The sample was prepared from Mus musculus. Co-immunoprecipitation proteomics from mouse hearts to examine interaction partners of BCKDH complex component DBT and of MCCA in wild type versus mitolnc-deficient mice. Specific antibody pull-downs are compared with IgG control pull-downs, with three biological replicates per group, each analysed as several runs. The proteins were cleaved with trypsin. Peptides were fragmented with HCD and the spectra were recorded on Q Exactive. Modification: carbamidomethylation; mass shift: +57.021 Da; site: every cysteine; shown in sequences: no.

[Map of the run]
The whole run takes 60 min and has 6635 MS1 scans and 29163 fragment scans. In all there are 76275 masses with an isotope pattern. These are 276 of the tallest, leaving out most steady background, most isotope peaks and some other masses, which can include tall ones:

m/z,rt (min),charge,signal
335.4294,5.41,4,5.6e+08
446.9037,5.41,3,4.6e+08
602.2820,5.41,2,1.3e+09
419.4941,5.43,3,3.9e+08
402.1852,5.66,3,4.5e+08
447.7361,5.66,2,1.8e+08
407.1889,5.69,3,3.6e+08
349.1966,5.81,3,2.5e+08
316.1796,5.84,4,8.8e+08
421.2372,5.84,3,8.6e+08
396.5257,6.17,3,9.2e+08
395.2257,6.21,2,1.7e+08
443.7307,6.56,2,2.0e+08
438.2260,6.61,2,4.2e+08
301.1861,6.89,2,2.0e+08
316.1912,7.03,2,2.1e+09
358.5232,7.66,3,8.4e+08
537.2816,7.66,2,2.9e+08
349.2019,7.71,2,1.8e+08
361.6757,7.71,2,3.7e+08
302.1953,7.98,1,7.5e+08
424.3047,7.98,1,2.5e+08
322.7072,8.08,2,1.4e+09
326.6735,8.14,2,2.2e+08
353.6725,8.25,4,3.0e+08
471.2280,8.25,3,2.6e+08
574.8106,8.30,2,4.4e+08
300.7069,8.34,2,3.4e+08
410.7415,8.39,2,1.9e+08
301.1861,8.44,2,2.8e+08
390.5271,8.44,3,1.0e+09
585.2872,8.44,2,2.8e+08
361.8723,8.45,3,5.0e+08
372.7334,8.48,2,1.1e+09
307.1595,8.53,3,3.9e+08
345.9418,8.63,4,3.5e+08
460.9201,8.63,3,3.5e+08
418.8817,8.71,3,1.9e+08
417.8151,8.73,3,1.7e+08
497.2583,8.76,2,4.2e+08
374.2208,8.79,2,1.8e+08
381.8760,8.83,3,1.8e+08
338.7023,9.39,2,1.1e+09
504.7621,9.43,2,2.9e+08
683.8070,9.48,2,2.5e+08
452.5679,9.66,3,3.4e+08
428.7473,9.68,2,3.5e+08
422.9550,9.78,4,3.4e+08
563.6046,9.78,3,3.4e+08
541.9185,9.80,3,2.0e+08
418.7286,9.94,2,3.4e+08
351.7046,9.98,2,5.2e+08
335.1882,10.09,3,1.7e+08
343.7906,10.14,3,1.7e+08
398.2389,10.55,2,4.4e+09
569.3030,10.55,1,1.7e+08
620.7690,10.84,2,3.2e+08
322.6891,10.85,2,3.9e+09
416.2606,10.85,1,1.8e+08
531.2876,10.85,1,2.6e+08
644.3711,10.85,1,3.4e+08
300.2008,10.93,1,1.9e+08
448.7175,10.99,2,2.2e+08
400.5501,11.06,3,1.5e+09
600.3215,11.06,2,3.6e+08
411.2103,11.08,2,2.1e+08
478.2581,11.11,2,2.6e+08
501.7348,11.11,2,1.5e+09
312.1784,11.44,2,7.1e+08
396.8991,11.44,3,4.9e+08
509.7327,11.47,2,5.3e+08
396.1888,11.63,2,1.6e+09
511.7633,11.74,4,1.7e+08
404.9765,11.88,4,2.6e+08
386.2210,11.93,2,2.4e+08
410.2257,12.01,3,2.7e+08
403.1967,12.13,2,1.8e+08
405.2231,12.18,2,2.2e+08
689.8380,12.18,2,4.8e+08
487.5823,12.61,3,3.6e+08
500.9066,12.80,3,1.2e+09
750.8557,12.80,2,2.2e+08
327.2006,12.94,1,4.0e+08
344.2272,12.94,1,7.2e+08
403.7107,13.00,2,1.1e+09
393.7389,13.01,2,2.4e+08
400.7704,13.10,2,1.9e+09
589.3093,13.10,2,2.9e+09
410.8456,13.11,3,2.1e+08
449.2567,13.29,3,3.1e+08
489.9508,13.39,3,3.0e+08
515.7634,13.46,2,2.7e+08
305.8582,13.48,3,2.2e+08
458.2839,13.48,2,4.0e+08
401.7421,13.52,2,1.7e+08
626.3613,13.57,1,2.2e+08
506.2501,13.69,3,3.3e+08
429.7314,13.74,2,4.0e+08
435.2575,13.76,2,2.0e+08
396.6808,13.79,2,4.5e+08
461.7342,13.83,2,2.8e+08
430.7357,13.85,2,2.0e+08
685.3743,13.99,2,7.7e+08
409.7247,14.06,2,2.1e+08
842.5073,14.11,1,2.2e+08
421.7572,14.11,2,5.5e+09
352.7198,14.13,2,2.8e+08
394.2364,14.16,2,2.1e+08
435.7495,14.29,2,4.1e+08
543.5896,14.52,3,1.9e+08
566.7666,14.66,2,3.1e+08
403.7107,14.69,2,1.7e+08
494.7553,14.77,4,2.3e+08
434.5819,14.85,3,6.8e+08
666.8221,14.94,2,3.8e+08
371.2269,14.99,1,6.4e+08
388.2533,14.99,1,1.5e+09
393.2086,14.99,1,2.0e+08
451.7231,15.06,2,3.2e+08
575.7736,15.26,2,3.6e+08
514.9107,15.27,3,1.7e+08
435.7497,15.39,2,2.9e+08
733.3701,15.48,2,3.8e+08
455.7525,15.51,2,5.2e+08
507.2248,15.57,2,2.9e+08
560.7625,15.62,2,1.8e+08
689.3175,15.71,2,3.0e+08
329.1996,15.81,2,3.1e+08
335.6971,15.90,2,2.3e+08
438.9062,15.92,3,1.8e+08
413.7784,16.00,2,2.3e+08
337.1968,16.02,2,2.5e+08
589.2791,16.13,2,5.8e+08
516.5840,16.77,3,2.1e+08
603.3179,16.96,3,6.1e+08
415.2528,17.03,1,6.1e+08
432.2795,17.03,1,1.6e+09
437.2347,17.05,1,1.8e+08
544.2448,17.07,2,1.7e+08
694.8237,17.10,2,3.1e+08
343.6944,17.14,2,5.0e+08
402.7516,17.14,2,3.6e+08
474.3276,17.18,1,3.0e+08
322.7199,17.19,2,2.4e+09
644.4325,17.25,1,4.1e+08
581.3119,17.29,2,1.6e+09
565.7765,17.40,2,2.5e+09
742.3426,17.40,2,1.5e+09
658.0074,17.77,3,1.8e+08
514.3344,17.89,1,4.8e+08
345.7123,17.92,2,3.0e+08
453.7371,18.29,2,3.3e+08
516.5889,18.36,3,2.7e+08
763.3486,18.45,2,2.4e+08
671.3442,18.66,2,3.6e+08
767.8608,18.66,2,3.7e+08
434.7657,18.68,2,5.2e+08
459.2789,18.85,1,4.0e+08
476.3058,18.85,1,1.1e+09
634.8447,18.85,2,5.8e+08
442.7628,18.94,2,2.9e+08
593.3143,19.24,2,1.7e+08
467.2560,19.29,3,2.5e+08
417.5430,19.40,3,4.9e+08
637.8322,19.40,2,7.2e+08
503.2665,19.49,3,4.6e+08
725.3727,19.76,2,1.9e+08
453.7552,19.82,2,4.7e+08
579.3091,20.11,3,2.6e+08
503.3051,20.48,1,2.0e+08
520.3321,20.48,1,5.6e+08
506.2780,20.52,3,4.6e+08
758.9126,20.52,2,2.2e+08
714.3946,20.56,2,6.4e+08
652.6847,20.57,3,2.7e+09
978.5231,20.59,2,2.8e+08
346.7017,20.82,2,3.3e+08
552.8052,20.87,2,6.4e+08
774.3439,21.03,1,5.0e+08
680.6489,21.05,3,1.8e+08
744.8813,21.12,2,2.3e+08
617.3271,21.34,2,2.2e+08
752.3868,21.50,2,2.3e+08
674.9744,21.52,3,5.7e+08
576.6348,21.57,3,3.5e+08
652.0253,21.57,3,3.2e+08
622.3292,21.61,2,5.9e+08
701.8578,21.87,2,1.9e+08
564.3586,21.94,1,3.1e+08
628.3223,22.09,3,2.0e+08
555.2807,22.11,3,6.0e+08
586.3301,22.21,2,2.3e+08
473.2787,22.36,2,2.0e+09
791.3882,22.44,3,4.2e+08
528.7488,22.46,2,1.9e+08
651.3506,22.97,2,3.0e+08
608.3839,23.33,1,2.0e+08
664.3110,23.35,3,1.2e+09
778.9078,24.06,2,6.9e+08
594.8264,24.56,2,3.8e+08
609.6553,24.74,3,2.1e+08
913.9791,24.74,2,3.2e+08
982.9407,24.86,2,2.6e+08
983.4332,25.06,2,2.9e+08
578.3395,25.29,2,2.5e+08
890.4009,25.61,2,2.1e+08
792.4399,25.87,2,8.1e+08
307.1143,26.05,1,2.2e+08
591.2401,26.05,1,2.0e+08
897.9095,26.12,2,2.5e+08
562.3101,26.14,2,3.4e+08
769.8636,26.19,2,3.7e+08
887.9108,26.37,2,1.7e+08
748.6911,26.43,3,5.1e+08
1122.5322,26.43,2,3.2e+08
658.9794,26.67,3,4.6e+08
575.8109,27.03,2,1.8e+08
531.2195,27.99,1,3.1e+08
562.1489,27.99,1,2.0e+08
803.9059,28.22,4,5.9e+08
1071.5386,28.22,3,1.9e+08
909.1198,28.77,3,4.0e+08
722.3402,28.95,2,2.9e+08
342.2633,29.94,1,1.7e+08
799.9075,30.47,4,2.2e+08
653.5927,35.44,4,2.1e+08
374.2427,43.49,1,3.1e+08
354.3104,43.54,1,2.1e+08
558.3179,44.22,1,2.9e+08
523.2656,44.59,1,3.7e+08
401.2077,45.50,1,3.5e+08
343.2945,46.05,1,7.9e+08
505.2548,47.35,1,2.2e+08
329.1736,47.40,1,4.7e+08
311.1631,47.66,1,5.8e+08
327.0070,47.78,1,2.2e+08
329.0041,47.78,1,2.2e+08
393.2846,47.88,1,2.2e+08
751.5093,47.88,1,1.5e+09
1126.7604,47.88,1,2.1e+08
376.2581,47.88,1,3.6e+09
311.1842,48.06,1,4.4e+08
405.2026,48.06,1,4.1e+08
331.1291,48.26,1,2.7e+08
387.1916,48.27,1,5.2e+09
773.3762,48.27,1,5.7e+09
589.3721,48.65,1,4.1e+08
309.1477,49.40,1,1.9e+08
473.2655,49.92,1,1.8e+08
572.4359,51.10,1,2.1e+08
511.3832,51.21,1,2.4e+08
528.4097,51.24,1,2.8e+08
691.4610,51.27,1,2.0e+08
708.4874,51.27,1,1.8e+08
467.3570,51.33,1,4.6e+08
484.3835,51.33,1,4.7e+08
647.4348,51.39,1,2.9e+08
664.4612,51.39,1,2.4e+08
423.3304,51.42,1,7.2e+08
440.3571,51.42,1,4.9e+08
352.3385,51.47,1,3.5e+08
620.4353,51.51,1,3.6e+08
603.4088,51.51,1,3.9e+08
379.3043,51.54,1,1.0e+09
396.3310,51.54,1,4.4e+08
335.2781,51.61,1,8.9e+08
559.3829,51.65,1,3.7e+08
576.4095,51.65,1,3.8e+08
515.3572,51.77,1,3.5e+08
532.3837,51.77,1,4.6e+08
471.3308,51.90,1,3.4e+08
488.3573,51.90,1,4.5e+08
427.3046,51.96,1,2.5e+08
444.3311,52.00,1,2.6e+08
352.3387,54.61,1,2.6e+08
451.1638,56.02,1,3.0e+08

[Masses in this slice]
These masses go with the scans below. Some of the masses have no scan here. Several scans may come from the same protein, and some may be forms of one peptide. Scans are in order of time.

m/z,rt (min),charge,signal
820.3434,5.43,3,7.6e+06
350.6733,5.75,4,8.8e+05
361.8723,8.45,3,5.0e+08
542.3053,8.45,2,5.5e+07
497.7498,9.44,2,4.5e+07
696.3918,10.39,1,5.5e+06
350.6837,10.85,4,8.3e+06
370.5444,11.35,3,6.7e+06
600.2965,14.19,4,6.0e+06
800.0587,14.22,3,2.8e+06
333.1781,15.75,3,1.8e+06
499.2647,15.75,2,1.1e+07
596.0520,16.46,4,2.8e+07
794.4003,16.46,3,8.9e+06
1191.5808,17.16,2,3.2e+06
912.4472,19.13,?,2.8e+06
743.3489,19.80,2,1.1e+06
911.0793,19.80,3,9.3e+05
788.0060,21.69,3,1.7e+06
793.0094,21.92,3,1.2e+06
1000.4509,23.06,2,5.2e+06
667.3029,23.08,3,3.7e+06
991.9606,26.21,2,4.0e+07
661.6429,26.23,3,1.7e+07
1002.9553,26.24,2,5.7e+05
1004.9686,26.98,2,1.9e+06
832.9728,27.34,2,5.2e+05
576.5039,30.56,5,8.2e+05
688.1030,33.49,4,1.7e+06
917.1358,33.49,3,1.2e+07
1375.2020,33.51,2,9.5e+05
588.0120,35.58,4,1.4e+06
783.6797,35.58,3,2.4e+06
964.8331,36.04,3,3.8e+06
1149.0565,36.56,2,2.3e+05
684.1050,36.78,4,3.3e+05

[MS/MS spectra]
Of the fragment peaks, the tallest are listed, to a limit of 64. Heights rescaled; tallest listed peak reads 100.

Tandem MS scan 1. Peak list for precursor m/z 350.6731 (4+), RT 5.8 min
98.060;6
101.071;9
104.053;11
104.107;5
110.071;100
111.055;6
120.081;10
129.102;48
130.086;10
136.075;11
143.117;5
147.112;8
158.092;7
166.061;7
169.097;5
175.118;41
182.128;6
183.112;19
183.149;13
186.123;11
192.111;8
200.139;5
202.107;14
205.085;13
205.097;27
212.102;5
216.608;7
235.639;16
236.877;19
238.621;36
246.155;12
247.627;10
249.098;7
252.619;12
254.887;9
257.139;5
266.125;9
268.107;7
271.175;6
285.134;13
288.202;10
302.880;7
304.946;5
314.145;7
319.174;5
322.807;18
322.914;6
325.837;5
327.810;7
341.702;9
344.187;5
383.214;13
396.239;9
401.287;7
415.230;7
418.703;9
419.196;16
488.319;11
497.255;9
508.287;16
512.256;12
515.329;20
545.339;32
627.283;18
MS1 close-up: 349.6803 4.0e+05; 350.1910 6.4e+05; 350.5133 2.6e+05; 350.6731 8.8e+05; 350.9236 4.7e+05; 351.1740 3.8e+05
Fragment matches: immonium Q 101.071; immonium M 104.053; immonium H 110.071; y1-NH3 158.092; b2-NH3 169.097; y1 175.118; b2 186.123; y3++ 192.111; y2 246.155; y4-H2O++ 247.627; y5++ 314.145; y3 383.214; b4 415.230; y7-H2O++ 418.703; y7-NH3++ 419.196; y4 512.256; y5 627.283
Plausible peptides:
* GKQTMQVDEHAR (confidence 99%)
From: 3-ketoacyl-CoA thiolase, mitochondrial (Acaa2, Q8BWT1)

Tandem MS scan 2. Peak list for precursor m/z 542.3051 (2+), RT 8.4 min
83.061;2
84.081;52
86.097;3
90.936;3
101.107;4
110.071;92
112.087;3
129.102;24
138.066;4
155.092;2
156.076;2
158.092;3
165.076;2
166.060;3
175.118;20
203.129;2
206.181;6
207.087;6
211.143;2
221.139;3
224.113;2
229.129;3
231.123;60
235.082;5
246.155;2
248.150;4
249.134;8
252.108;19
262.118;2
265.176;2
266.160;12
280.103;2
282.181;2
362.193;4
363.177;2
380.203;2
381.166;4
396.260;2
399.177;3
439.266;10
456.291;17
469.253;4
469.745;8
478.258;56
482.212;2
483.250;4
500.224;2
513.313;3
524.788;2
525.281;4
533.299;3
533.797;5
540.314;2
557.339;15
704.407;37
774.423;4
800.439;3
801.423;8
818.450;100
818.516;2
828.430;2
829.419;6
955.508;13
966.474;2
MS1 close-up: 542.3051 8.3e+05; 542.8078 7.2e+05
Fragment matches: immonium K-NH3 84.081; immonium L/I 86.097; a1 101.107; immonium H 110.071; immonium R-NH3 112.087; y1-NH3 158.092; y1 175.118; int. PL 211.143; int. HN-CO 224.113; y2-NH3 229.129; y2 246.155; b2-H2O 248.150; b2-NH3 249.134; int. HN 252.108; int. NF 262.118; b2 266.160; int. PLA 282.181; b3-H2O 362.193; b3-NH3 363.177; b3 380.203; int. HNF 399.177; y4-NH3 439.266; y4 456.291; y8-H2O++ 469.253; y8-NH3++ 469.745; y8++ 478.258; int. HNFT 500.224; precursor-H2O++ 533.299; precursor-NH3++ 533.797; y5-NH3 540.314; y5 557.339; y6 704.407; y7-H2O 800.439; y7-NH3 801.423; y7 818.450; y8 955.508
Plausible peptides:
* KHNFTPLAR (confidence 99%)
From: 3-ketoacyl-CoA thiolase, mitochondrial (Acaa2, Q8BWT1)

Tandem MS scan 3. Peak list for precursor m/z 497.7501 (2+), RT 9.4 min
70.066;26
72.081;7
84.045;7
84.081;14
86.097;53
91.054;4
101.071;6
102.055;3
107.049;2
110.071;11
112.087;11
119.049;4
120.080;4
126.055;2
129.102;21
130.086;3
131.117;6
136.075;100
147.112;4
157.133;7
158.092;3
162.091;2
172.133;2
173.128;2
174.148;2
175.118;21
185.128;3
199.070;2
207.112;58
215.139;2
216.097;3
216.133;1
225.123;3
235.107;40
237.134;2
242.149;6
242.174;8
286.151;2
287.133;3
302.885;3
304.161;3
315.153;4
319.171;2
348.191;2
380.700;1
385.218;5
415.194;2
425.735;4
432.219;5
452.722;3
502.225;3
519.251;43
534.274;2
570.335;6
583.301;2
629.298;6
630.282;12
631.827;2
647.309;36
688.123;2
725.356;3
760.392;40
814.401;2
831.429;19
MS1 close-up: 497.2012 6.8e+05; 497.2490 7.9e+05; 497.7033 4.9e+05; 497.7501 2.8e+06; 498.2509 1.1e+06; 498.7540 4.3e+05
Fragment matches: immonium Q-NH3 84.045; immonium L/I 86.097; immonium Q 101.071; immonium R-NH3 112.087; immonium Y 136.075; int. AL-CO 157.133; y1-NH3 158.092; y1 175.118; int. AL 185.128; a2 207.112; int. QS 216.097; b2 235.107; int. LQ 242.149; y2-H2O 286.151; y2-NH3 287.133; y2 304.161; y5-H2O++ 315.153; b3 348.191; y6++ 380.700; y3-NH3 415.194; y3 432.219; y4-NH3 502.225; y4 519.251; y5-H2O 629.298; y5-NH3 630.282; y5 647.309; y6 760.392; y7-NH3 814.401; y7 831.429
Plausible peptides:
* YALQSQQ(+0.98)R (confidence 98%)
From: 3-ketoacyl-CoA thiolase, mitochondrial (Acaa2, Q8BWT1)

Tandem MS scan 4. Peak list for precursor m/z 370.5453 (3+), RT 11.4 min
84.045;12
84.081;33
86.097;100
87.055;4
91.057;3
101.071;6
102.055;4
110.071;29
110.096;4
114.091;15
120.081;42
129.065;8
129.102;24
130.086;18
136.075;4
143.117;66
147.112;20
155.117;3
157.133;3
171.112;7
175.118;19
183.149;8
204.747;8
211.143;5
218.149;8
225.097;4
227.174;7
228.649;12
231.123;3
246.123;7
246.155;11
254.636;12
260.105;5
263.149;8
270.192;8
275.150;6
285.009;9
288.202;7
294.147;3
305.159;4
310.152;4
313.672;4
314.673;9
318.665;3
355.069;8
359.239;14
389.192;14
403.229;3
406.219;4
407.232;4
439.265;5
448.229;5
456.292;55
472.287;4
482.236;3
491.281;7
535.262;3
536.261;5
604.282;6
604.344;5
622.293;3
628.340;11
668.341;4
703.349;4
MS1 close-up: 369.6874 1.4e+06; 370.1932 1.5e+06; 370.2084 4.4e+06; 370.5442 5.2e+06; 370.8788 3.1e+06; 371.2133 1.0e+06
Compared with scan 2, the neutral mass is about 26.02 Da heavier. The peaks in common include scan 2's y1, y2 and y4. Moved by the same mass: scan 2's b3 to 406.219.
Fragment matches: immonium K-NH3 84.081; immonium L/I 86.097; immonium N 87.055; immonium H 110.071; immonium F 120.081; b1 155.117; y1 175.118; int. PL-CO 183.149; int. PL 211.143; y4++ 228.649; y2 246.155; b2-NH3 275.150; b5-H2O++ 318.665; y3 359.239; b3-NH3 389.192; b3 406.219; y4-NH3 439.265; y4 456.292; b4-NH3 536.261
Plausible peptides:
* (+26.02)-KHNFTPLAR (confidence 55%)
* anything else (confidence 45%)
From: 3-ketoacyl-CoA thiolase, mitochondrial (Acaa2, Q8BWT1), if the peptide is right

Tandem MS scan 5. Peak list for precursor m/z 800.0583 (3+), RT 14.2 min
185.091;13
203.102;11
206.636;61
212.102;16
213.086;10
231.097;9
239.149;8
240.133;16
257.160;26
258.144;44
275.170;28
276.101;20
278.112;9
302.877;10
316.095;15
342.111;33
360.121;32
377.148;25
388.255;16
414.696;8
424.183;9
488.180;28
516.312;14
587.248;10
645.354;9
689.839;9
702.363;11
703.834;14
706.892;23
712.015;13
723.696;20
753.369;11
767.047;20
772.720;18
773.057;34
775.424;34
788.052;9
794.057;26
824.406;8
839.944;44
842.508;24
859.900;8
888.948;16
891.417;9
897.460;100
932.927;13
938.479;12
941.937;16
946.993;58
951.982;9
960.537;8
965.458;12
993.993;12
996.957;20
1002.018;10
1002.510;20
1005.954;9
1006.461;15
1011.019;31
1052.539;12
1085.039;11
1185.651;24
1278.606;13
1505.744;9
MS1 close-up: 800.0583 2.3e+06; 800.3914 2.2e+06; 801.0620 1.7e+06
Fragment matches: a2 203.102; b2-H2O 213.086; b2 231.097; y2-H2O 257.160; y2-NH3 258.144; y2 275.170; int. M(+15.99)Q 276.101; b3-H2O 360.121; int. TM(+15.99)Q 377.148; y3 388.255; b4-H2O 488.180; y4 516.312; b5-H2O 587.248; y5 645.354; y12++ 706.892; y13++ 775.424; precursor-H2O+++ 794.057; y14++ 839.944; y15-NH3++ 888.948; y15++ 897.460; b16-H2O++ 932.927; y16-NH3++ 938.479; b16++ 941.937; y16++ 946.993; y8 960.537; b17-H2O++ 996.957; y17-H2O++ 1002.018; y17-NH3++ 1002.510; b17++ 1005.954; b17++ isotope 1006.461; y17++ 1011.019; y10 1185.651
Plausible peptides:
* Q(+0.98)TM(+15.99)QVDEHARPQTTLEQLQK (confidence 90%)
* QTM(+15.99)Q(+0.98)VDEHARPQTTLEQLQK (confidence 5%)
From: 3-ketoacyl-CoA thiolase, mitochondrial (Acaa2, Q8BWT1)

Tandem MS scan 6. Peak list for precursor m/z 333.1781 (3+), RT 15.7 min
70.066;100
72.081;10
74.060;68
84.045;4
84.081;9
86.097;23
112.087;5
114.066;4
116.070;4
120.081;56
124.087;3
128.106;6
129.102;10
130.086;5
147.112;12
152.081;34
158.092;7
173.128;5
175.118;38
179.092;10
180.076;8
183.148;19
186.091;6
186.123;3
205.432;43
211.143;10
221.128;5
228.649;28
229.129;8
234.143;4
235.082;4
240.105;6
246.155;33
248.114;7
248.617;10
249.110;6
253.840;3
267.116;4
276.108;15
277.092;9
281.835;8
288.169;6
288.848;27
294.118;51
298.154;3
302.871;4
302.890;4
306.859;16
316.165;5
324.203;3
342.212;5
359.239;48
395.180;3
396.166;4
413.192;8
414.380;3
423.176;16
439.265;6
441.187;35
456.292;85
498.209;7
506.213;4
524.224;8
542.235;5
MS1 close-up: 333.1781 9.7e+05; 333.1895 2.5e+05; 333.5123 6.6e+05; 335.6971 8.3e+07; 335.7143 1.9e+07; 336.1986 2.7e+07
Relative to scan 2, this peptide measures about 86.08 Da lighter. The peaks in common include that scan's y1, y2 and y4. Moved by the same mass: that scan's b2 to 180.076 (b1 here), b3 to 294.118 (b2 here).
Fragment matches: immonium P 70.066; immonium T 74.060; immonium L/I 86.097; immonium R-NH3 112.087; immonium F 120.081; a1 152.081; y1-NH3 158.092; y1 175.118; b1 180.076; int. PL-CO 183.148; int. PL 211.143; y4++ 228.649; y2-NH3 229.129; y2 246.155; b2-H2O 276.108; b2-NH3 277.092; b2 294.118; y3-NH3 342.212; y3 359.239; a3 413.192; b3-H2O 423.176; y4-NH3 439.265; b3 441.187; y4 456.292; b4-H2O 524.224; b4 542.235
Plausible peptides:
* (+42.01)-HNFTPLAR (confidence 90%)
From: 3-ketoacyl-CoA thiolase, mitochondrial (Acaa2, Q8BWT1)

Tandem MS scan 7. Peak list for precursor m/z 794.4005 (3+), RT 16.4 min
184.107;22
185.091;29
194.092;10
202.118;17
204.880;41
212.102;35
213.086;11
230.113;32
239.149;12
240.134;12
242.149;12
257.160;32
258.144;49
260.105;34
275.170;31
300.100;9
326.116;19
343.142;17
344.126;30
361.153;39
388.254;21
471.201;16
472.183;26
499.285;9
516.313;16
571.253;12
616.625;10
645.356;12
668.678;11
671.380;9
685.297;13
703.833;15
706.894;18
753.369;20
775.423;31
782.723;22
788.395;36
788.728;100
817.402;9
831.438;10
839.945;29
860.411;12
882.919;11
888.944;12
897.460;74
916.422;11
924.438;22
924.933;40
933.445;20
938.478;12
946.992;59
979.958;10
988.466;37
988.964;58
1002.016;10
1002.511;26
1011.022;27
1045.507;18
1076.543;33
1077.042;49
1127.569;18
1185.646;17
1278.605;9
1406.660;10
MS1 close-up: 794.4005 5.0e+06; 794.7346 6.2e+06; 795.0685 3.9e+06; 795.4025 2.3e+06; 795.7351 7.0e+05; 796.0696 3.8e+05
Against scan 5, the neutral mass is about 16.97 Da lighter. Shared peaks include scan 5's y5, y10, y12++, y13++, y14++, y15++, y16++ and y17++. Moved by the same mass, divided by the ion's charge: scan 5's b16++ to 933.445.
Fragment matches: a2 202.118; b2-H2O 212.102; b2-NH3 213.086; b2 230.113; int. QL 242.149; y2-H2O 257.160; y2-NH3 258.144; int. MQ 260.105; y2 275.170; b3-H2O 343.142; b3-NH3 344.126; b3 361.153; y3 388.254; b4-H2O 471.201; b4-NH3 472.183; y4-NH3 499.285; y4 516.313; b5-NH3 571.253; y5 645.356; y11++ 671.380; b6-H2O 685.297; y12++ 706.894; y13++ 775.423; precursor-H2O+++ 788.395; precursor-NH3+++ 788.728; y14-NH3++ 831.438; y14++ 839.945; b15-NH3++ 860.411; y15-NH3++ 888.944; y15++ 897.460; b16-H2O++ 924.438; b16-NH3++ 924.933; b16++ 933.445; y16-NH3++ 938.478; y16++ 946.992; b17-H2O++ 988.466; b17-NH3++ 988.964; y17-H2O++ 1002.016; y17-NH3++ 1002.511; y17++ 1011.022; b18-NH3++ 1045.507; y18++ 1076.543; y18++ isotope 1077.042; y10 1185.646
Plausible peptides:
* QTMQVDEHARPQTTLEQLQK (confidence 99%)
From: 3-ketoacyl-CoA thiolase, mitochondrial (Acaa2, Q8BWT1)

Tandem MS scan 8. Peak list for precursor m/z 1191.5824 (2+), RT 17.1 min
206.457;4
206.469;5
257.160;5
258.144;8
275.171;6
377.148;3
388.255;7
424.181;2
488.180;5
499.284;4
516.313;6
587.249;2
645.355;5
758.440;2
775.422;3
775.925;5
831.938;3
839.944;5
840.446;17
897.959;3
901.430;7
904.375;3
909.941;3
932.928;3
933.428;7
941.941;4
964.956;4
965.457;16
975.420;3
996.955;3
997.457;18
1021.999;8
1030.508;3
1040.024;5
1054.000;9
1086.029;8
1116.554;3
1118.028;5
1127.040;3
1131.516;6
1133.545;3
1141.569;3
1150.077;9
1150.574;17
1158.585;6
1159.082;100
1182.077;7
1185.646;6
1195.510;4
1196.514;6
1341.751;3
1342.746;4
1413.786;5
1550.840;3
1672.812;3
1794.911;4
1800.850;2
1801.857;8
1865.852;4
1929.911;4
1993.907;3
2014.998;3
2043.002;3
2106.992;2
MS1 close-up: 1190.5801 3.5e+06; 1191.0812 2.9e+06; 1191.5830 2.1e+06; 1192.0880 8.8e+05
Relative to scan 7, the neutral mass is about 0.97 Da heavier. Recurring here: scan 7's y2, y3, y4 and y5. Moved by the same mass, divided by the ion's charge: scan 7's y13++ to 775.925, y14++ to 840.446, y15++ to 897.959.
Fragment matches: y2-NH3 258.144; y2 275.171; y3 388.255; y4-NH3 499.284; y4 516.313; y5 645.355; y6 758.440; y13++ 775.925; y14-NH3++ 831.938; y14++ 840.446; y15++ 897.959; y11 1342.746; y12 1413.786; y13 1550.840; y15 1794.911
Plausible peptides:
* QTMQVDEHARPQ(+0.98)TTLEQLQK (confidence 90%)
From: 3-ketoacyl-CoA thiolase, mitochondrial (Acaa2, Q8BWT1)

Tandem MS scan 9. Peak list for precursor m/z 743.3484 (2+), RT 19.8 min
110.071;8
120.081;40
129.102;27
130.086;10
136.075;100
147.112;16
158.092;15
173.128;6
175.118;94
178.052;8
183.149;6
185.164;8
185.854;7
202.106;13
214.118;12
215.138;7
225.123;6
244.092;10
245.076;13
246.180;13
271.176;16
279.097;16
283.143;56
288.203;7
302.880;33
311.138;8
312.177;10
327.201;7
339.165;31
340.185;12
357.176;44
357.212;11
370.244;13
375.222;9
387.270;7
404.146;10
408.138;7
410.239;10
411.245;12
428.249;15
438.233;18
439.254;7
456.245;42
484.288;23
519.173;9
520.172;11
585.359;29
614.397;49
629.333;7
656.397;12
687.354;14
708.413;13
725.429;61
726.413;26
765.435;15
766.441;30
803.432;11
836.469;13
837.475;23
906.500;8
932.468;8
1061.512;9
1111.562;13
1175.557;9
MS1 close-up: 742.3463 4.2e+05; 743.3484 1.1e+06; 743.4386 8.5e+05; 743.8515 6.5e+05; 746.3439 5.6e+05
Fragment matches: immonium F 120.081; y1-H2O 129.102; y1-NH3 130.086; immonium Y 136.075; y1 147.112; y2 246.180; a2 283.143; b2 311.138; int. PIE 340.185; y3-H2O 357.212; y3 375.222; int. PIEV 439.254; int. NEEM(+15.99) 520.172; y5 585.359; y6 656.397; y7 803.432; y8 932.468; y9 1061.512; y10-CH4SO 1111.562; y10 1175.557
Plausible peptides:
* YFNEEM(+15.99)APIEVK (confidence 99%)
From: 3-ketoacyl-CoA thiolase, mitochondrial (Acaa2, Q8BWT1)

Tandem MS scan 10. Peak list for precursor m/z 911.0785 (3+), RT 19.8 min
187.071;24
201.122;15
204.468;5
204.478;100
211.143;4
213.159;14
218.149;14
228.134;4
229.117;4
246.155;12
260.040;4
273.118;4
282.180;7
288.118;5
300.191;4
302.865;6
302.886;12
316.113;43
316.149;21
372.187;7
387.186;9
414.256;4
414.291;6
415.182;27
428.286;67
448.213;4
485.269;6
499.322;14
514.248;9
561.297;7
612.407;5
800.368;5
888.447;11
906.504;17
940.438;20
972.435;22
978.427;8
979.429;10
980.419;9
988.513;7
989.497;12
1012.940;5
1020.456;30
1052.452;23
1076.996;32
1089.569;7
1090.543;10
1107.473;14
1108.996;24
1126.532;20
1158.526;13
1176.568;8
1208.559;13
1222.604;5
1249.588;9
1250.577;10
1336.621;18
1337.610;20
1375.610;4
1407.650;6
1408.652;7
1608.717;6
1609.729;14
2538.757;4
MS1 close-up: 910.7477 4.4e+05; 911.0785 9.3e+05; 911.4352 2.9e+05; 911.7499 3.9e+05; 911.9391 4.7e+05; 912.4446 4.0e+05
Fragment matches: b2 187.071; a3 288.118; b3 316.113; a4 387.186; b4 415.182; b5 514.248; y13++ 800.368; y17-CH4SO++ 940.438; y17++ 972.435; y18-CH4SO++ 1020.456; y18++ 1052.452; y19-CH4SO++ 1076.996; y19++ 1108.996; y20-CH4SO++ 1126.532; y20++ 1158.526
Plausible peptides:
* DAEVVLCGGTESM(+15.99)SQSPYCVRNVR with an M+1 precursor (confidence 85%)
* anything else (confidence 15%)
From: 3-ketoacyl-CoA thiolase, mitochondrial (Acaa2, Q8BWT1)

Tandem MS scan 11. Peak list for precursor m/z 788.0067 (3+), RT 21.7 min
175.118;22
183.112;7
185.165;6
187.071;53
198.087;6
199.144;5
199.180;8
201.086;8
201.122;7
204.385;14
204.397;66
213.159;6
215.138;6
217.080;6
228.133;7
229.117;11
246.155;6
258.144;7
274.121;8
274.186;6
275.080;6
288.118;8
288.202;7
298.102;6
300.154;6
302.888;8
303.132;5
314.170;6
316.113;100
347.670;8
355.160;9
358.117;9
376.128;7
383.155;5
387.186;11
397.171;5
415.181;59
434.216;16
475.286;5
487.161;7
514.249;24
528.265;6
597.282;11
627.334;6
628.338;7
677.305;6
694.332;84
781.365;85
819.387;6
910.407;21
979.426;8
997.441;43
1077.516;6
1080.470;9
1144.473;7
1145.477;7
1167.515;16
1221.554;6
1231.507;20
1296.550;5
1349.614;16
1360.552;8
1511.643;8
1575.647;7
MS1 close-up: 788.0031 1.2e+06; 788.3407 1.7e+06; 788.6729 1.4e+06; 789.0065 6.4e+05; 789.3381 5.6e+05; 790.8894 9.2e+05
Fragment matches: y1 175.118; int. VL-CO 185.165; b2 187.071; int. VV 199.144; int. AE 201.086; int. EV-CO 201.122; int. VL 213.159; int. ES 217.080; int. EV 229.117; int. LC 274.121; y2 274.186; int. CGG 275.080; a3 288.118; b3-H2O 298.102; int. AEV 300.154; b3 316.113; y5++ 347.670; int. CGGT 376.128; a4 387.186; b4-H2O 397.171; b4 415.181; y3 434.216; b5 514.249; y4 597.282; b6 627.334; y5-NH3 677.305; y5 694.332; y6 781.365; y7 910.407; y8-H2O 979.426; y8 997.441; y9-CH4SO 1080.470; y9 1144.473; y9 isotope 1145.477; y10 1231.507; y11-CH4SO 1296.550; y11 1360.552; y14-CH4SO 1511.643; y14 1575.647
Plausible peptides:
* DAEVVLCGGTESM(+15.99)SQ(+0.98)SPYCVR (confidence 99%)
From: 3-ketoacyl-CoA thiolase, mitochondrial (Acaa2, Q8BWT1)

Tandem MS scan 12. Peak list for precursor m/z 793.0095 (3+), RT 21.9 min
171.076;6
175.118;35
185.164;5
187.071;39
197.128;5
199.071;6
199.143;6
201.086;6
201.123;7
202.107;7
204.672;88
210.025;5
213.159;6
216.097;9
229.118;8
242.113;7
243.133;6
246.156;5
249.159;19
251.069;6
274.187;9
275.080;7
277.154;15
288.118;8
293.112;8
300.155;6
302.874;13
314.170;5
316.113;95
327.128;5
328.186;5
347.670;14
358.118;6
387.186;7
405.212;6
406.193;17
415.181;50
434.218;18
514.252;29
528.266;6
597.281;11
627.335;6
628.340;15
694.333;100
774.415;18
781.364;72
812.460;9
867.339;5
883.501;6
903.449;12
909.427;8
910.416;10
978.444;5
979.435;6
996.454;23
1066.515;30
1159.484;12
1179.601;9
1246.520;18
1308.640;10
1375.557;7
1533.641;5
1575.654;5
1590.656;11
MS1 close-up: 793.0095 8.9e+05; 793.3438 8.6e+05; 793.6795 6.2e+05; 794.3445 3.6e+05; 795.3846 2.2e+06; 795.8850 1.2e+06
Relative to scan 11, this peptide measures about 15.01 Da heavier. Recurring here: scan 11's b6, y1, y2, y3, y4, y5, y5++ and y6. Moved by the same mass: that scan's y9 to 1159.484, y10 to 1246.520, y11 to 1375.557, y14 to 1590.656.
Fragment matches: y1 175.118; int. VL-CO 185.164; b2 187.071; int. VV 199.143; int. AE 201.086; int. EV-CO 201.123; int. VL 213.159; int. SQ 216.097; int. EV 229.118; int. SM(+31.99) 251.069; y2 274.187; int. CGG 275.080; a3 288.118; int. AEV 300.155; b3 316.113; int. EVV 328.186; y5++ 347.670; a4 387.186; b4 415.181; y3 434.218; b5 514.252; y4 597.281; b6 627.335; y5 694.333; y6 781.364; y15-NH3++ 867.339; y7 909.427; y8-H2O 978.444; y8-NH3 979.435; y8 996.454; y9 1159.484; y10 1246.520; y11 1375.557; y13 1533.641; y14 1590.656
Plausible peptides:
* DAEVVLCGGTESM(+31.99)SQSPYCVR (confidence 90%)
From: 3-ketoacyl-CoA thiolase, mitochondrial (Acaa2, Q8BWT1)

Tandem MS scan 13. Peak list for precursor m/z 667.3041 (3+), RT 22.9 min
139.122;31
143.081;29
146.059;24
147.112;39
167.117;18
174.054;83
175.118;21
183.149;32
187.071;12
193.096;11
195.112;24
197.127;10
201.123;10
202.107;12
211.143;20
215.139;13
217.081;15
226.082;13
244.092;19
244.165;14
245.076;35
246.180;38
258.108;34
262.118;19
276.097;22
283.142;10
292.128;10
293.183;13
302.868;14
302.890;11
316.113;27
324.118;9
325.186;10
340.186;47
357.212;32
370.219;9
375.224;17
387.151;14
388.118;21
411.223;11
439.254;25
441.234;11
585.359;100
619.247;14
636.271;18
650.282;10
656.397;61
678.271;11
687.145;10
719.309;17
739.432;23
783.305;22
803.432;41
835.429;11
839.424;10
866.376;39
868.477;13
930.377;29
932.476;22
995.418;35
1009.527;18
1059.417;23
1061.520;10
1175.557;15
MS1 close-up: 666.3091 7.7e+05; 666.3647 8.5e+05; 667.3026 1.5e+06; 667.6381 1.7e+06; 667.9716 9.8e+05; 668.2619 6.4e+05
Relative to scan 9, the neutral mass is about 514.21 Da heavier. Shared peaks include that scan's y2, y3, y5, y6, y7, y8, y9 and y10.
Fragment matches: b2 143.081; y1 147.112; y2 246.180; b3 258.108; int. AGY 292.128; y5++ 293.183; int. AN(+0.98)E 316.113; int. PIE 340.186; y3-H2O 357.212; y3 375.224; b4 387.151; int. APIE 411.223; int. PIEV 439.254; y5 585.359; y6 656.397; b7 678.271; y7-CH4SO 739.432; y7 803.432; y8-CH4SO 868.477; y8 932.476; y9 1061.520; y10 1175.557
Plausible peptides:
* AAN(+0.98)EAGYFNEEM(+15.99)APIEVK (confidence 98%)
From: 3-ketoacyl-CoA thiolase, mitochondrial (Acaa2, Q8BWT1)

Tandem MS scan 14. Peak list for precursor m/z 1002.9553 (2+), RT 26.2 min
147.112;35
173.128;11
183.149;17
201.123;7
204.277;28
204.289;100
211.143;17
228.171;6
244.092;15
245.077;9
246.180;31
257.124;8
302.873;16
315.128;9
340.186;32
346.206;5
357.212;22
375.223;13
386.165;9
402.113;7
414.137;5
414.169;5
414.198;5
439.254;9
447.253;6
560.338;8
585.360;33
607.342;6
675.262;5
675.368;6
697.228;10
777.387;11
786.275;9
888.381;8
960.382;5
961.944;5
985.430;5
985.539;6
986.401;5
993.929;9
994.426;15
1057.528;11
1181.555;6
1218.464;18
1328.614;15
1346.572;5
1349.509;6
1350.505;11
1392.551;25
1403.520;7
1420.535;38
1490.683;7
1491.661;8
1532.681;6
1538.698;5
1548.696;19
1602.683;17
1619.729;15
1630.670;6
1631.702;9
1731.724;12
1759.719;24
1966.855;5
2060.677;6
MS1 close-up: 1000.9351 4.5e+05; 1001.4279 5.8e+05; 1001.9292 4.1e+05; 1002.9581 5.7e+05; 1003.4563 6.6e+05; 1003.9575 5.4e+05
Relative to scan 13, the neutral mass is about 5.01 Da heavier. Recurring here: that scan's y1, y2, y3 and y5.
Fragment matches: y1 147.112; int. PI-CO 183.149; int. PI 211.143; y2-H2O 228.171; int. NE 244.092; y2 246.180; b3 257.124; int. ANE 315.128; int. PIE 340.186; y3-H2O 357.212; y3 375.223; b4 386.165; int. PIEV 439.254; y5 585.360; precursor-NH3++ 994.426; y10 1181.555; b11 1218.464; y11 1328.614; b12 1349.509; a13 1392.551; b13-NH3 1403.520; b13 1420.535; y12 1491.661; y13 1548.696; a15 1602.683; y14 1619.729; b15 1630.670; a16 1731.724; b16 1759.719
Plausible peptides:
* AANEAGYFNEEMAPIEVK, carrying a sodium ion in place of a proton (+21.982 Da) at an undetermined site (confidence 90%)
From: 3-ketoacyl-CoA thiolase, mitochondrial (Acaa2, Q8BWT1)

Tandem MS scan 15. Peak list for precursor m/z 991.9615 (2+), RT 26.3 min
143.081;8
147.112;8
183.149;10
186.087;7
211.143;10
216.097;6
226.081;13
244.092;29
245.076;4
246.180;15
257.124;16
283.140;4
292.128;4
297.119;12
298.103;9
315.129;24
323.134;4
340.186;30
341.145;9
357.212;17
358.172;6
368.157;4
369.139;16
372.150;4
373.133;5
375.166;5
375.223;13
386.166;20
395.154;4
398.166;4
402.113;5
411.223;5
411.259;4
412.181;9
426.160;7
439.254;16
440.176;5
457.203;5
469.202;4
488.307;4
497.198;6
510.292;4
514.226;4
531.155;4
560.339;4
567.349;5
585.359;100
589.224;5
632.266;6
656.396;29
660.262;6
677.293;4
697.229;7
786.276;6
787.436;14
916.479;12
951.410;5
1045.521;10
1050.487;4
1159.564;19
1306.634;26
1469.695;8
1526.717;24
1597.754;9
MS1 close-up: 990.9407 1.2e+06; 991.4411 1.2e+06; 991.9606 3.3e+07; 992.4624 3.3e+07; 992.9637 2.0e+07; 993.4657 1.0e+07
Against scan 14, the neutral mass is about 21.99 Da lighter. Shared peaks include that scan's b3, b4, y1, y2, y3 and y5. Moved by the same mass: that scan's y10 to 1159.564, y11 to 1306.634, y12 to 1469.695, y13 to 1526.717, y14 to 1597.754.
Fragment matches: b2 143.081; y1 147.112; int. PI-CO 183.149; int. AN 186.087; int. PI 211.143; int. NE-CO 216.097; int. NE-H2O 226.081; int. NE 244.092; y2 246.180; b3 257.124; int. AGY 292.128; int. ANE-H2O 297.119; int. ANE 315.129; int. PIE 340.186; y3-H2O 357.212; a4 358.172; b4-H2O 368.157; b4-NH3 369.139; int. NEAG 372.150; int. NEE 373.133; y3 375.223; b4 386.166; int. APIE 411.223; int. PIEV 439.254; b5-NH3 440.176; b5 457.203; y4 488.307; b6-NH3 497.198; b6 514.226; y5-H2O 567.349; y5 585.359; y6 656.396; b7-NH3 660.262; b7 677.293; y7 787.436; y8 916.479; y9 1045.521; y10 1159.564; y11 1306.634; y12 1469.695; y13 1526.717; y14 1597.754
Plausible peptides:
* AANEAGYFNEEMAPIEVK (confidence 99%)
From: 3-ketoacyl-CoA thiolase, mitochondrial (Acaa2, Q8BWT1)

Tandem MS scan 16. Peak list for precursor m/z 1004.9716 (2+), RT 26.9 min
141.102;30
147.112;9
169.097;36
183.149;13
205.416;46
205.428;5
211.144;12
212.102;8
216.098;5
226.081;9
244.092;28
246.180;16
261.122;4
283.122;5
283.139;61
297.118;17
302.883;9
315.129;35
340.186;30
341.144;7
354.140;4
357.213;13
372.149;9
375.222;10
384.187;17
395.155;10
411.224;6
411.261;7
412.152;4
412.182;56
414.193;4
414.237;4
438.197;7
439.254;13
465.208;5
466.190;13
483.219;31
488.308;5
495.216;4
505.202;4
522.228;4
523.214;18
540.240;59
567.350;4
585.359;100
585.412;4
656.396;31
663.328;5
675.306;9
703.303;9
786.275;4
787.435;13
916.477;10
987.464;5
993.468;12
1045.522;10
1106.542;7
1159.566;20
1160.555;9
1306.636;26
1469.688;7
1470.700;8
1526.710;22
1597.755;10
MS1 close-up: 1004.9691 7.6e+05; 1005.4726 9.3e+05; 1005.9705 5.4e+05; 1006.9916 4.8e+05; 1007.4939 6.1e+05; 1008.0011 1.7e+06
Against scan 15, the neutral mass is about 26.02 Da heavier. Shared peaks include that scan's y7, y8, y9, y10, y11, y12, y13 and y14. Moved by the same mass: scan 15's b2 to 169.097, b3 to 283.139, b4 to 412.182, b5 to 483.219, b6 to 540.240.
Fragment matches: a2 141.102; y1 147.112; b2 169.097; int. PI-CO 183.149; int. PI 211.144; int. NE-CO 216.098; int. NE-H2O 226.081; int. NE 244.092; y2 246.180; b3 283.139; int. ANE-H2O 297.118; int. ANE 315.129; int. PIE 340.186; y3-H2O 357.213; int. NEAG 372.149; y3 375.222; a4 384.187; b4-NH3 395.155; int. APIE 411.224; b4 412.182; int. PIEV 439.254; b5-H2O 465.208; b5-NH3 466.190; b5 483.219; y4 488.308; b6-H2O 522.228; b6-NH3 523.214; b6 540.240; y5-H2O 567.350; y5 585.359; y6 656.396; a7 675.306; b7 703.303; y7 787.435; y8 916.477; y9 1045.522; y10 1159.566; y11 1306.636; y12 1469.688; y12 isotope 1470.700; y13 1526.710; y14 1597.755
Plausible peptides:
* (+26.02)-AANEAGYFNEEMAPIEVK (confidence 70%)
* anything else (confidence 30%)
From: 3-ketoacyl-CoA thiolase, mitochondrial (Acaa2, Q8BWT1), if the peptide is right

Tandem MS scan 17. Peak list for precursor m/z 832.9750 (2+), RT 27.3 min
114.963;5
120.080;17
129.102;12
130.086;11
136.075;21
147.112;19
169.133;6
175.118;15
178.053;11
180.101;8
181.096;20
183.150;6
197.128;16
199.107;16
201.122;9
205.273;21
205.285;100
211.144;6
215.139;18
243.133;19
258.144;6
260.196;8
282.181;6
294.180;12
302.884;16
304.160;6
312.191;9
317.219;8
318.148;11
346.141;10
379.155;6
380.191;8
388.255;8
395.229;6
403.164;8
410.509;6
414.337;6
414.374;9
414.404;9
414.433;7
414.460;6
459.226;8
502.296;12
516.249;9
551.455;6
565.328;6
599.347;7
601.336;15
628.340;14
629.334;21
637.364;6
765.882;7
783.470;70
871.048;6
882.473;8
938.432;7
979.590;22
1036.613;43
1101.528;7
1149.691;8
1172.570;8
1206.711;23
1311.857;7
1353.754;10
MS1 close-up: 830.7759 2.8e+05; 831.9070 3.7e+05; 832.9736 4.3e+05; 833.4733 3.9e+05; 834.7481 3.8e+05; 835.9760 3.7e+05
Fragment matches: y1-H2O 129.102; y1-NH3 130.086; y1 147.112; b2-H2O 181.096; b2 199.107; y2 260.196; int. PAI 282.181; b3-H2O 294.180; b3 312.191; int. IM(+15.99)G 318.148; y4 388.255; b4-CH4SO 395.229; b4 459.226; y5 502.296; b5 516.249; a6 601.336; b6 629.334; y8 783.470; b9 882.473; y10 979.590; y11 1036.613; y12 1149.691; y13 1206.711; y14 1353.754
Plausible peptides:
* PTIM(+15.99)GIGPVPAINGALK (confidence 99%)
From: 3-ketoacyl-CoA thiolase, mitochondrial (Acaa2, Q8BWT1)

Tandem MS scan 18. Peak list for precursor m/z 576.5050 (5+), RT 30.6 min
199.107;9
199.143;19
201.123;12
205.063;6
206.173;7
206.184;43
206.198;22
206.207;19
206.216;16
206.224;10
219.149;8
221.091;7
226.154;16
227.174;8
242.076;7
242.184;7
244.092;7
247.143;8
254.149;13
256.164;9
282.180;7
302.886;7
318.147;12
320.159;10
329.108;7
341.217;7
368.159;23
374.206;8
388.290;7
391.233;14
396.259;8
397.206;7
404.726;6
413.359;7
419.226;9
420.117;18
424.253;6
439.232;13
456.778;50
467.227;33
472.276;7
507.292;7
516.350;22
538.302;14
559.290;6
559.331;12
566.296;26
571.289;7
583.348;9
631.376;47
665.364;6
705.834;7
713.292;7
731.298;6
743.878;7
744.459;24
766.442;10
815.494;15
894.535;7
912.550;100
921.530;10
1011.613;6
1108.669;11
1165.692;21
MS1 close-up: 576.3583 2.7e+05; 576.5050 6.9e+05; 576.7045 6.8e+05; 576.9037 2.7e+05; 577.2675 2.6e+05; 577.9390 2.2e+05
Fragment matches: int. PT 199.107; b2 199.143; int. M(+15.99)G 205.063; int. FV-CO 219.149; int. GY 221.091; int. LK 242.184; int. N(+0.98)GA 244.092; int. FV 247.143; int. GPV 254.149; b3 256.164; int. PAI 282.180; int. IM(+15.99)G 318.147; int. VGY 320.159; int. GYF 368.159; y3 388.290; a4 391.233; int. PAIN(+0.98) 397.206; b4 419.226; int. SGCD 420.117; y9++ 456.778; int. VGYF 467.227; y5 516.350; a5 538.302; b5 566.296; y12++ 583.348; y6 631.376; b6 665.364; y7 744.459; y8 815.494; y9 912.550; y10 1011.613; y11 1108.669; y12 1165.692
Plausible peptides:
* VVGYFVSGCDPTIM(+15.99)GIGPVPAIN(+0.98)GALKK with an M+1 precursor (confidence 75%)
* anything else (confidence 25%)
From: 3-ketoacyl-CoA thiolase, mitochondrial (Acaa2, Q8BWT1), if the peptide is right

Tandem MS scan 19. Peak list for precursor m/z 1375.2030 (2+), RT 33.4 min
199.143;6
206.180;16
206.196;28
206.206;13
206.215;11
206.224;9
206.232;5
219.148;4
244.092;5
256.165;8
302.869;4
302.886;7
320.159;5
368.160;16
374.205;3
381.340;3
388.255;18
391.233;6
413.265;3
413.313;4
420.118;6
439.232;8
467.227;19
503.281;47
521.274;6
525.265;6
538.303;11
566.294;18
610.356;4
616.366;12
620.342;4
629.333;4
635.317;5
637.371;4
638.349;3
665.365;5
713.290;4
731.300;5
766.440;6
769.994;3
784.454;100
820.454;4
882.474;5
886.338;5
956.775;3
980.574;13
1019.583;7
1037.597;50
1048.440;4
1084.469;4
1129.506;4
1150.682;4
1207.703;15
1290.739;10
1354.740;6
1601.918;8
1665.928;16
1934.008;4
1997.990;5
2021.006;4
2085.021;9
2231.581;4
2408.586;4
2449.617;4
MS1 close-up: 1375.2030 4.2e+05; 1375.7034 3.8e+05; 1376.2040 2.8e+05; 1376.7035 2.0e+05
Fragment matches: b2 199.143; int. N(+0.98)GA 244.092; b3 256.165; int. VGY 320.159; int. GYF 368.160; y4 388.255; int. SGCD 420.118; int. VGYF 467.227; y5 503.281; int. PAIN(+0.98)GA 525.265; a5 538.303; b5 566.294; y6 616.366; int. PTIM(+15.99)GI 629.333; a6 637.371; b6 665.365; y8 784.454; y10 980.574; y11 1037.597; b10 1084.469; y12 1150.682; y13 1207.703; y14-CH4SO 1290.739; y14 1354.740; y17-CH4SO 1601.918; y17 1665.928; y20-CH4SO 1934.008; y20 1997.990; y21 2085.021
Plausible peptides:
* VVGYFVSGCDPTIM(+15.99)GIGPVPAIN(+0.98)GALK (confidence 99%)
From: 3-ketoacyl-CoA thiolase, mitochondrial (Acaa2, Q8BWT1)

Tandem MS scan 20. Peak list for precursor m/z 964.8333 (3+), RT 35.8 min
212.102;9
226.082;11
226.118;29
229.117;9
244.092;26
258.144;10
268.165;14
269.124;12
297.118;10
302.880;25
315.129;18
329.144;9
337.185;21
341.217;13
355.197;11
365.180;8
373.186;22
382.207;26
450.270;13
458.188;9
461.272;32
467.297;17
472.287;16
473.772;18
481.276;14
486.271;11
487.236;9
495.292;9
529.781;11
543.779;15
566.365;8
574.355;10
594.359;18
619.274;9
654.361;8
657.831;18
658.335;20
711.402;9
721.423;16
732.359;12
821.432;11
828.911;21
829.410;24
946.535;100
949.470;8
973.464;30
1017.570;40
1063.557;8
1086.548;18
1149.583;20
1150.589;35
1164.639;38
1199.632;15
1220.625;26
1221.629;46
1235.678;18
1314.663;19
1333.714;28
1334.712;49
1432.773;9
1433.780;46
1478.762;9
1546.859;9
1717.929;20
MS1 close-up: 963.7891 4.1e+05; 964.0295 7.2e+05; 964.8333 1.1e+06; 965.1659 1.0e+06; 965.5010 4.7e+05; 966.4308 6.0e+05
Fragment matches: y2-NH3 258.144; int. NEA-H2O 297.118; int. NEA 315.129; int. DVN 329.144; int. PQF 373.186; int. DVNE 458.188; y4 461.272; y8++ 473.772; int. PQFL 486.271; y5 574.355; b12++ 658.335; y6 721.423; b15++ 829.410; y8 946.535; y9 1017.570; y10 1164.639; y11 1235.678; y13 1478.762
Plausible peptides:
* (+43.01)-AGLSLKDMDLIDVNEAFAPQFLSVQK (confidence 20%)
* AGLSLK(+43.01)DMDLIDVNEAFAPQFLSVQK (confidence 5%)
* anything else (confidence 75%)
From: 3-ketoacyl-CoA thiolase, mitochondrial (Acaa2, Q8BWT1), if the peptide is right

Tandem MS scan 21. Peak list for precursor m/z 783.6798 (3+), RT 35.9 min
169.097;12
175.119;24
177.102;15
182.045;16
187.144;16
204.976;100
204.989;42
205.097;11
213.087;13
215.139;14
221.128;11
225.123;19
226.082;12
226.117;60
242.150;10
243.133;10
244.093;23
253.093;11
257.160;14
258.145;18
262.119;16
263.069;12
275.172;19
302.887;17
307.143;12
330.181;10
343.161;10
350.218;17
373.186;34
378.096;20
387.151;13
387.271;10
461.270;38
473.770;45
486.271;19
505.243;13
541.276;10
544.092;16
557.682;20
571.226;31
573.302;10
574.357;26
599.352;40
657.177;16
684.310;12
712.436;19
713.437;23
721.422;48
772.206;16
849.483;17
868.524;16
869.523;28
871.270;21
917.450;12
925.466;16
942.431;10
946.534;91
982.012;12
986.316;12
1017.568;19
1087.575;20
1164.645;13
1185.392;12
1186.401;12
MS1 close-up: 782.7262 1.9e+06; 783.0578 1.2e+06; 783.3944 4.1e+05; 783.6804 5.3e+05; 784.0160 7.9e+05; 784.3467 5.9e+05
Fragment matches: y2-H2O 257.160; y2-NH3 258.145; b2 263.069; y2 275.172; int. VNE 343.161; int. PQF 373.186; y4 461.270; y8++ 473.770; int. PQFL 486.271; b4 544.092; int. PQFLS 573.302; y5 574.357; b5 657.177; y6 721.422; b6 772.206; y7 849.483; b7 871.270; y8 946.534; y9 1017.568; y10 1164.645; b10 1185.392; b10 isotope 1186.401
Plausible peptides:
* DM(+15.99)DLIDVNEAFAPQFLSVQK, carrying an iron(III) ion in place of three protons (+52.911 Da) at an undetermined site (confidence 90%)
From: 3-ketoacyl-CoA thiolase, mitochondrial (Acaa2, Q8BWT1)

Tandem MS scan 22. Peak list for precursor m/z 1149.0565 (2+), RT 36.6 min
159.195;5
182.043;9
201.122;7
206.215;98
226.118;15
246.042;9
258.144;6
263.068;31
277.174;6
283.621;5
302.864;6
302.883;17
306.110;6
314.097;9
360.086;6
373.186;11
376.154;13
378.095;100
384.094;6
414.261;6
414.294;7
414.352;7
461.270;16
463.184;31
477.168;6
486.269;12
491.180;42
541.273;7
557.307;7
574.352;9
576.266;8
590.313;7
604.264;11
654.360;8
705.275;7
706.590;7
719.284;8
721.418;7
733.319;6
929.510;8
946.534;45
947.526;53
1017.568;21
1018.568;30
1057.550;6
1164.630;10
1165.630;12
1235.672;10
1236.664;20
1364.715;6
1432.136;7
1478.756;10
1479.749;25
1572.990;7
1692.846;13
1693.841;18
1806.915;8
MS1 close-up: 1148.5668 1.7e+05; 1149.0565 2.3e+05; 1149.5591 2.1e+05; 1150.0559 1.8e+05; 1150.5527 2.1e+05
Against scan 21, this peptide measures about 51.92 Da lighter. The peaks in common include that scan's b2, y4, y5, y6, y8, y9 and y10.
Fragment matches: int. LS 201.122; int. PQ 226.118; y2-NH3 258.144; b2 263.068; b3-CH4SO 314.097; b3-H2O 360.086; int. PQF 373.186; int. M(+15.99)DL 376.154; b3 378.095; y4 461.270; a4 463.184; int. PQFL 486.269; b4 491.180; y5 574.352; a5 576.266; b5 604.264; b6 719.284; y6 721.418; y8-NH3 929.510; y8 946.534; y9 1017.568; y10 1164.630; y10 isotope 1165.630; y11 1235.672; y12 1364.715; y13 1479.749; y15 1693.841; y16 1806.915
Plausible peptides:
* DM(+15.99)DLIDVN(+0.98)EAFAPQFLSVQK (confidence 85%)
* DM(+15.99)DLIDVNEAFAPQFLSVQK with an M+1 precursor (confidence 10%)
From: 3-ketoacyl-CoA thiolase, mitochondrial (Acaa2, Q8BWT1)

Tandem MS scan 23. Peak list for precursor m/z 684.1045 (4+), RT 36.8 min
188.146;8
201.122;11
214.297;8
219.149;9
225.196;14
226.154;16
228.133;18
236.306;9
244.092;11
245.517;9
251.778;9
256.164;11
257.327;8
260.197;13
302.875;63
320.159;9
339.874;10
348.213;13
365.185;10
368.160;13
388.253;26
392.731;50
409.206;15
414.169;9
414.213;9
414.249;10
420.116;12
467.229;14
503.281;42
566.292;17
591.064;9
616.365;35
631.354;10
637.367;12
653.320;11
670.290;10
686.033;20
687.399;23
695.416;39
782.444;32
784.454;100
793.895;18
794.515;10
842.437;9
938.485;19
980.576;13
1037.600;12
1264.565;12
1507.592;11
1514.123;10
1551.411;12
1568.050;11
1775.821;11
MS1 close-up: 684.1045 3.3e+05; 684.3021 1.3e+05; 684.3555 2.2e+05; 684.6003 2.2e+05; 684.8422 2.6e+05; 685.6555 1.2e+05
Relative to scan 19, this peptide measures about 16.00 Da lighter. Recurring here: scan 19's b3, b5, y4, y5, y6, y8, y10 and y11.
Fragment matches: int. GIG 228.133; int. N(+0.98)GA 244.092; b3 256.164; y2 260.197; int. VGY 320.159; int. GYF 368.160; y4 388.253; y8++ 392.731; int. SGCD 420.116; int. VGYF 467.229; y5 503.281; b5 566.292; y6 616.365; y7 687.399; y8 784.454; y10 980.576; y11 1037.600; b12-H2O 1264.565
Plausible peptides:
* VVGYFVSGCDPTIMGIGPVPAIN(+0.98)GALK (confidence 90%)
From: 3-ketoacyl-CoA thiolase, mitochondrial (Acaa2, Q8BWT1)

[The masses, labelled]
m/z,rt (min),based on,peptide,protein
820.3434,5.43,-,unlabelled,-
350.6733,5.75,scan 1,GKQTMQVDEHAR,Acaa2
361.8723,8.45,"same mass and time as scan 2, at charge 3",KHNFTPLAR,Acaa2
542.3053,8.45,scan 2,KHNFTPLAR,Acaa2
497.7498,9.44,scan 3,YALQSQQ(+0.98)R,Acaa2
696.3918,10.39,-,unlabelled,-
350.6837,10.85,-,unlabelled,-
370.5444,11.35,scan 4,(+26.02)-KHNFTPLAR (uncertain),"Acaa2, if the peptide is right"
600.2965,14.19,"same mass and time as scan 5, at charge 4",Q(+0.98)TM(+15.99)QVDEHARPQTTLEQLQK (site uncertain),Acaa2
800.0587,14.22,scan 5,Q(+0.98)TM(+15.99)QVDEHARPQTTLEQLQK (site uncertain),Acaa2
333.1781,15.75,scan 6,(+42.01)-HNFTPLAR,Acaa2
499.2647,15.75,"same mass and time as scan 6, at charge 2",(+42.01)-HNFTPLAR,Acaa2
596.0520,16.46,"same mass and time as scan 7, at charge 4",QTMQVDEHARPQTTLEQLQK,Acaa2
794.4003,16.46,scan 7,QTMQVDEHARPQTTLEQLQK,Acaa2
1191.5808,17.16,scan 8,QTMQVDEHARPQ(+0.98)TTLEQLQK,Acaa2
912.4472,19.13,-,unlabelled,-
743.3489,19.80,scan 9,YFNEEM(+15.99)APIEVK,Acaa2
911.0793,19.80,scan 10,DAEVVLCGGTESM(+15.99)SQSPYCVRNVR with an M+1 precursor,Acaa2
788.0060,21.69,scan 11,DAEVVLCGGTESM(+15.99)SQ(+0.98)SPYCVR,Acaa2
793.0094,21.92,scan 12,DAEVVLCGGTESM(+31.99)SQSPYCVR,Acaa2
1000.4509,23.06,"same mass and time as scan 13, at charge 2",AAN(+0.98)EAGYFNEEM(+15.99)APIEVK,Acaa2
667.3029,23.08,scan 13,AAN(+0.98)EAGYFNEEM(+15.99)APIEVK,Acaa2
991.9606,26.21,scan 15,AANEAGYFNEEMAPIEVK,Acaa2
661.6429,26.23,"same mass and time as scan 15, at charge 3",AANEAGYFNEEMAPIEVK,Acaa2
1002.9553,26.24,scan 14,"AANEAGYFNEEMAPIEVK and a sodium ion in place of a proton (+21.982 Da), position not fixed by the fragments",Acaa2
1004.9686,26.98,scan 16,(+26.02)-AANEAGYFNEEMAPIEVK (uncertain),"Acaa2, if the peptide is right"
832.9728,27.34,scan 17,PTIM(+15.99)GIGPVPAINGALK,Acaa2
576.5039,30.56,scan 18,VVGYFVSGCDPTIM(+15.99)GIGPVPAIN(+0.98)GALKK with an M+1 precursor (uncertain),"Acaa2, if the peptide is right"
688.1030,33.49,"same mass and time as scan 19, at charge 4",VVGYFVSGCDPTIM(+15.99)GIGPVPAIN(+0.98)GALK,Acaa2
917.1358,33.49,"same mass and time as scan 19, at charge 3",VVGYFVSGCDPTIM(+15.99)GIGPVPAIN(+0.98)GALK,Acaa2
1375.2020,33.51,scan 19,VVGYFVSGCDPTIM(+15.99)GIGPVPAIN(+0.98)GALK,Acaa2
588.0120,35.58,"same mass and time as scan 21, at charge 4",DM(+15.99)DLIDVNEAFAPQFLSVQK with an iron(III) ion in place of three protons (+52.911 Da); the site is not settled,Acaa2
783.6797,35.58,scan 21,"DM(+15.99)DLIDVNEAFAPQFLSVQK plus an iron(III) ion in place of three protons (+52.911 Da), site not determined",Acaa2
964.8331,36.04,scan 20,(+43.01)-AGLSLKDMDLIDVNEAFAPQFLSVQK (only a guess),"Acaa2, if the peptide is right"
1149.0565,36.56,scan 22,DM(+15.99)DLIDVN(+0.98)EAFAPQFLSVQK,Acaa2
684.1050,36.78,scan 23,VVGYFVSGCDPTIMGIGPVPAIN(+0.98)GALK,Acaa2

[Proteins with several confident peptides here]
- Scans 1, 2, 3, 5, 6, 7, 8, 9, 10, 11, 12, 13, 14, 15, 17, 19, 21, 22 and 23: 12 peptides of 3-ketoacyl-CoA thiolase, mitochondrial (Acaa2, Q8BWT1). These scans cover residues 110-133, 182-189, 192-209, 213-234, 270-305 and 313-332 of its 397 residues. Scans 4, 16, 18 and 20 may belong here too.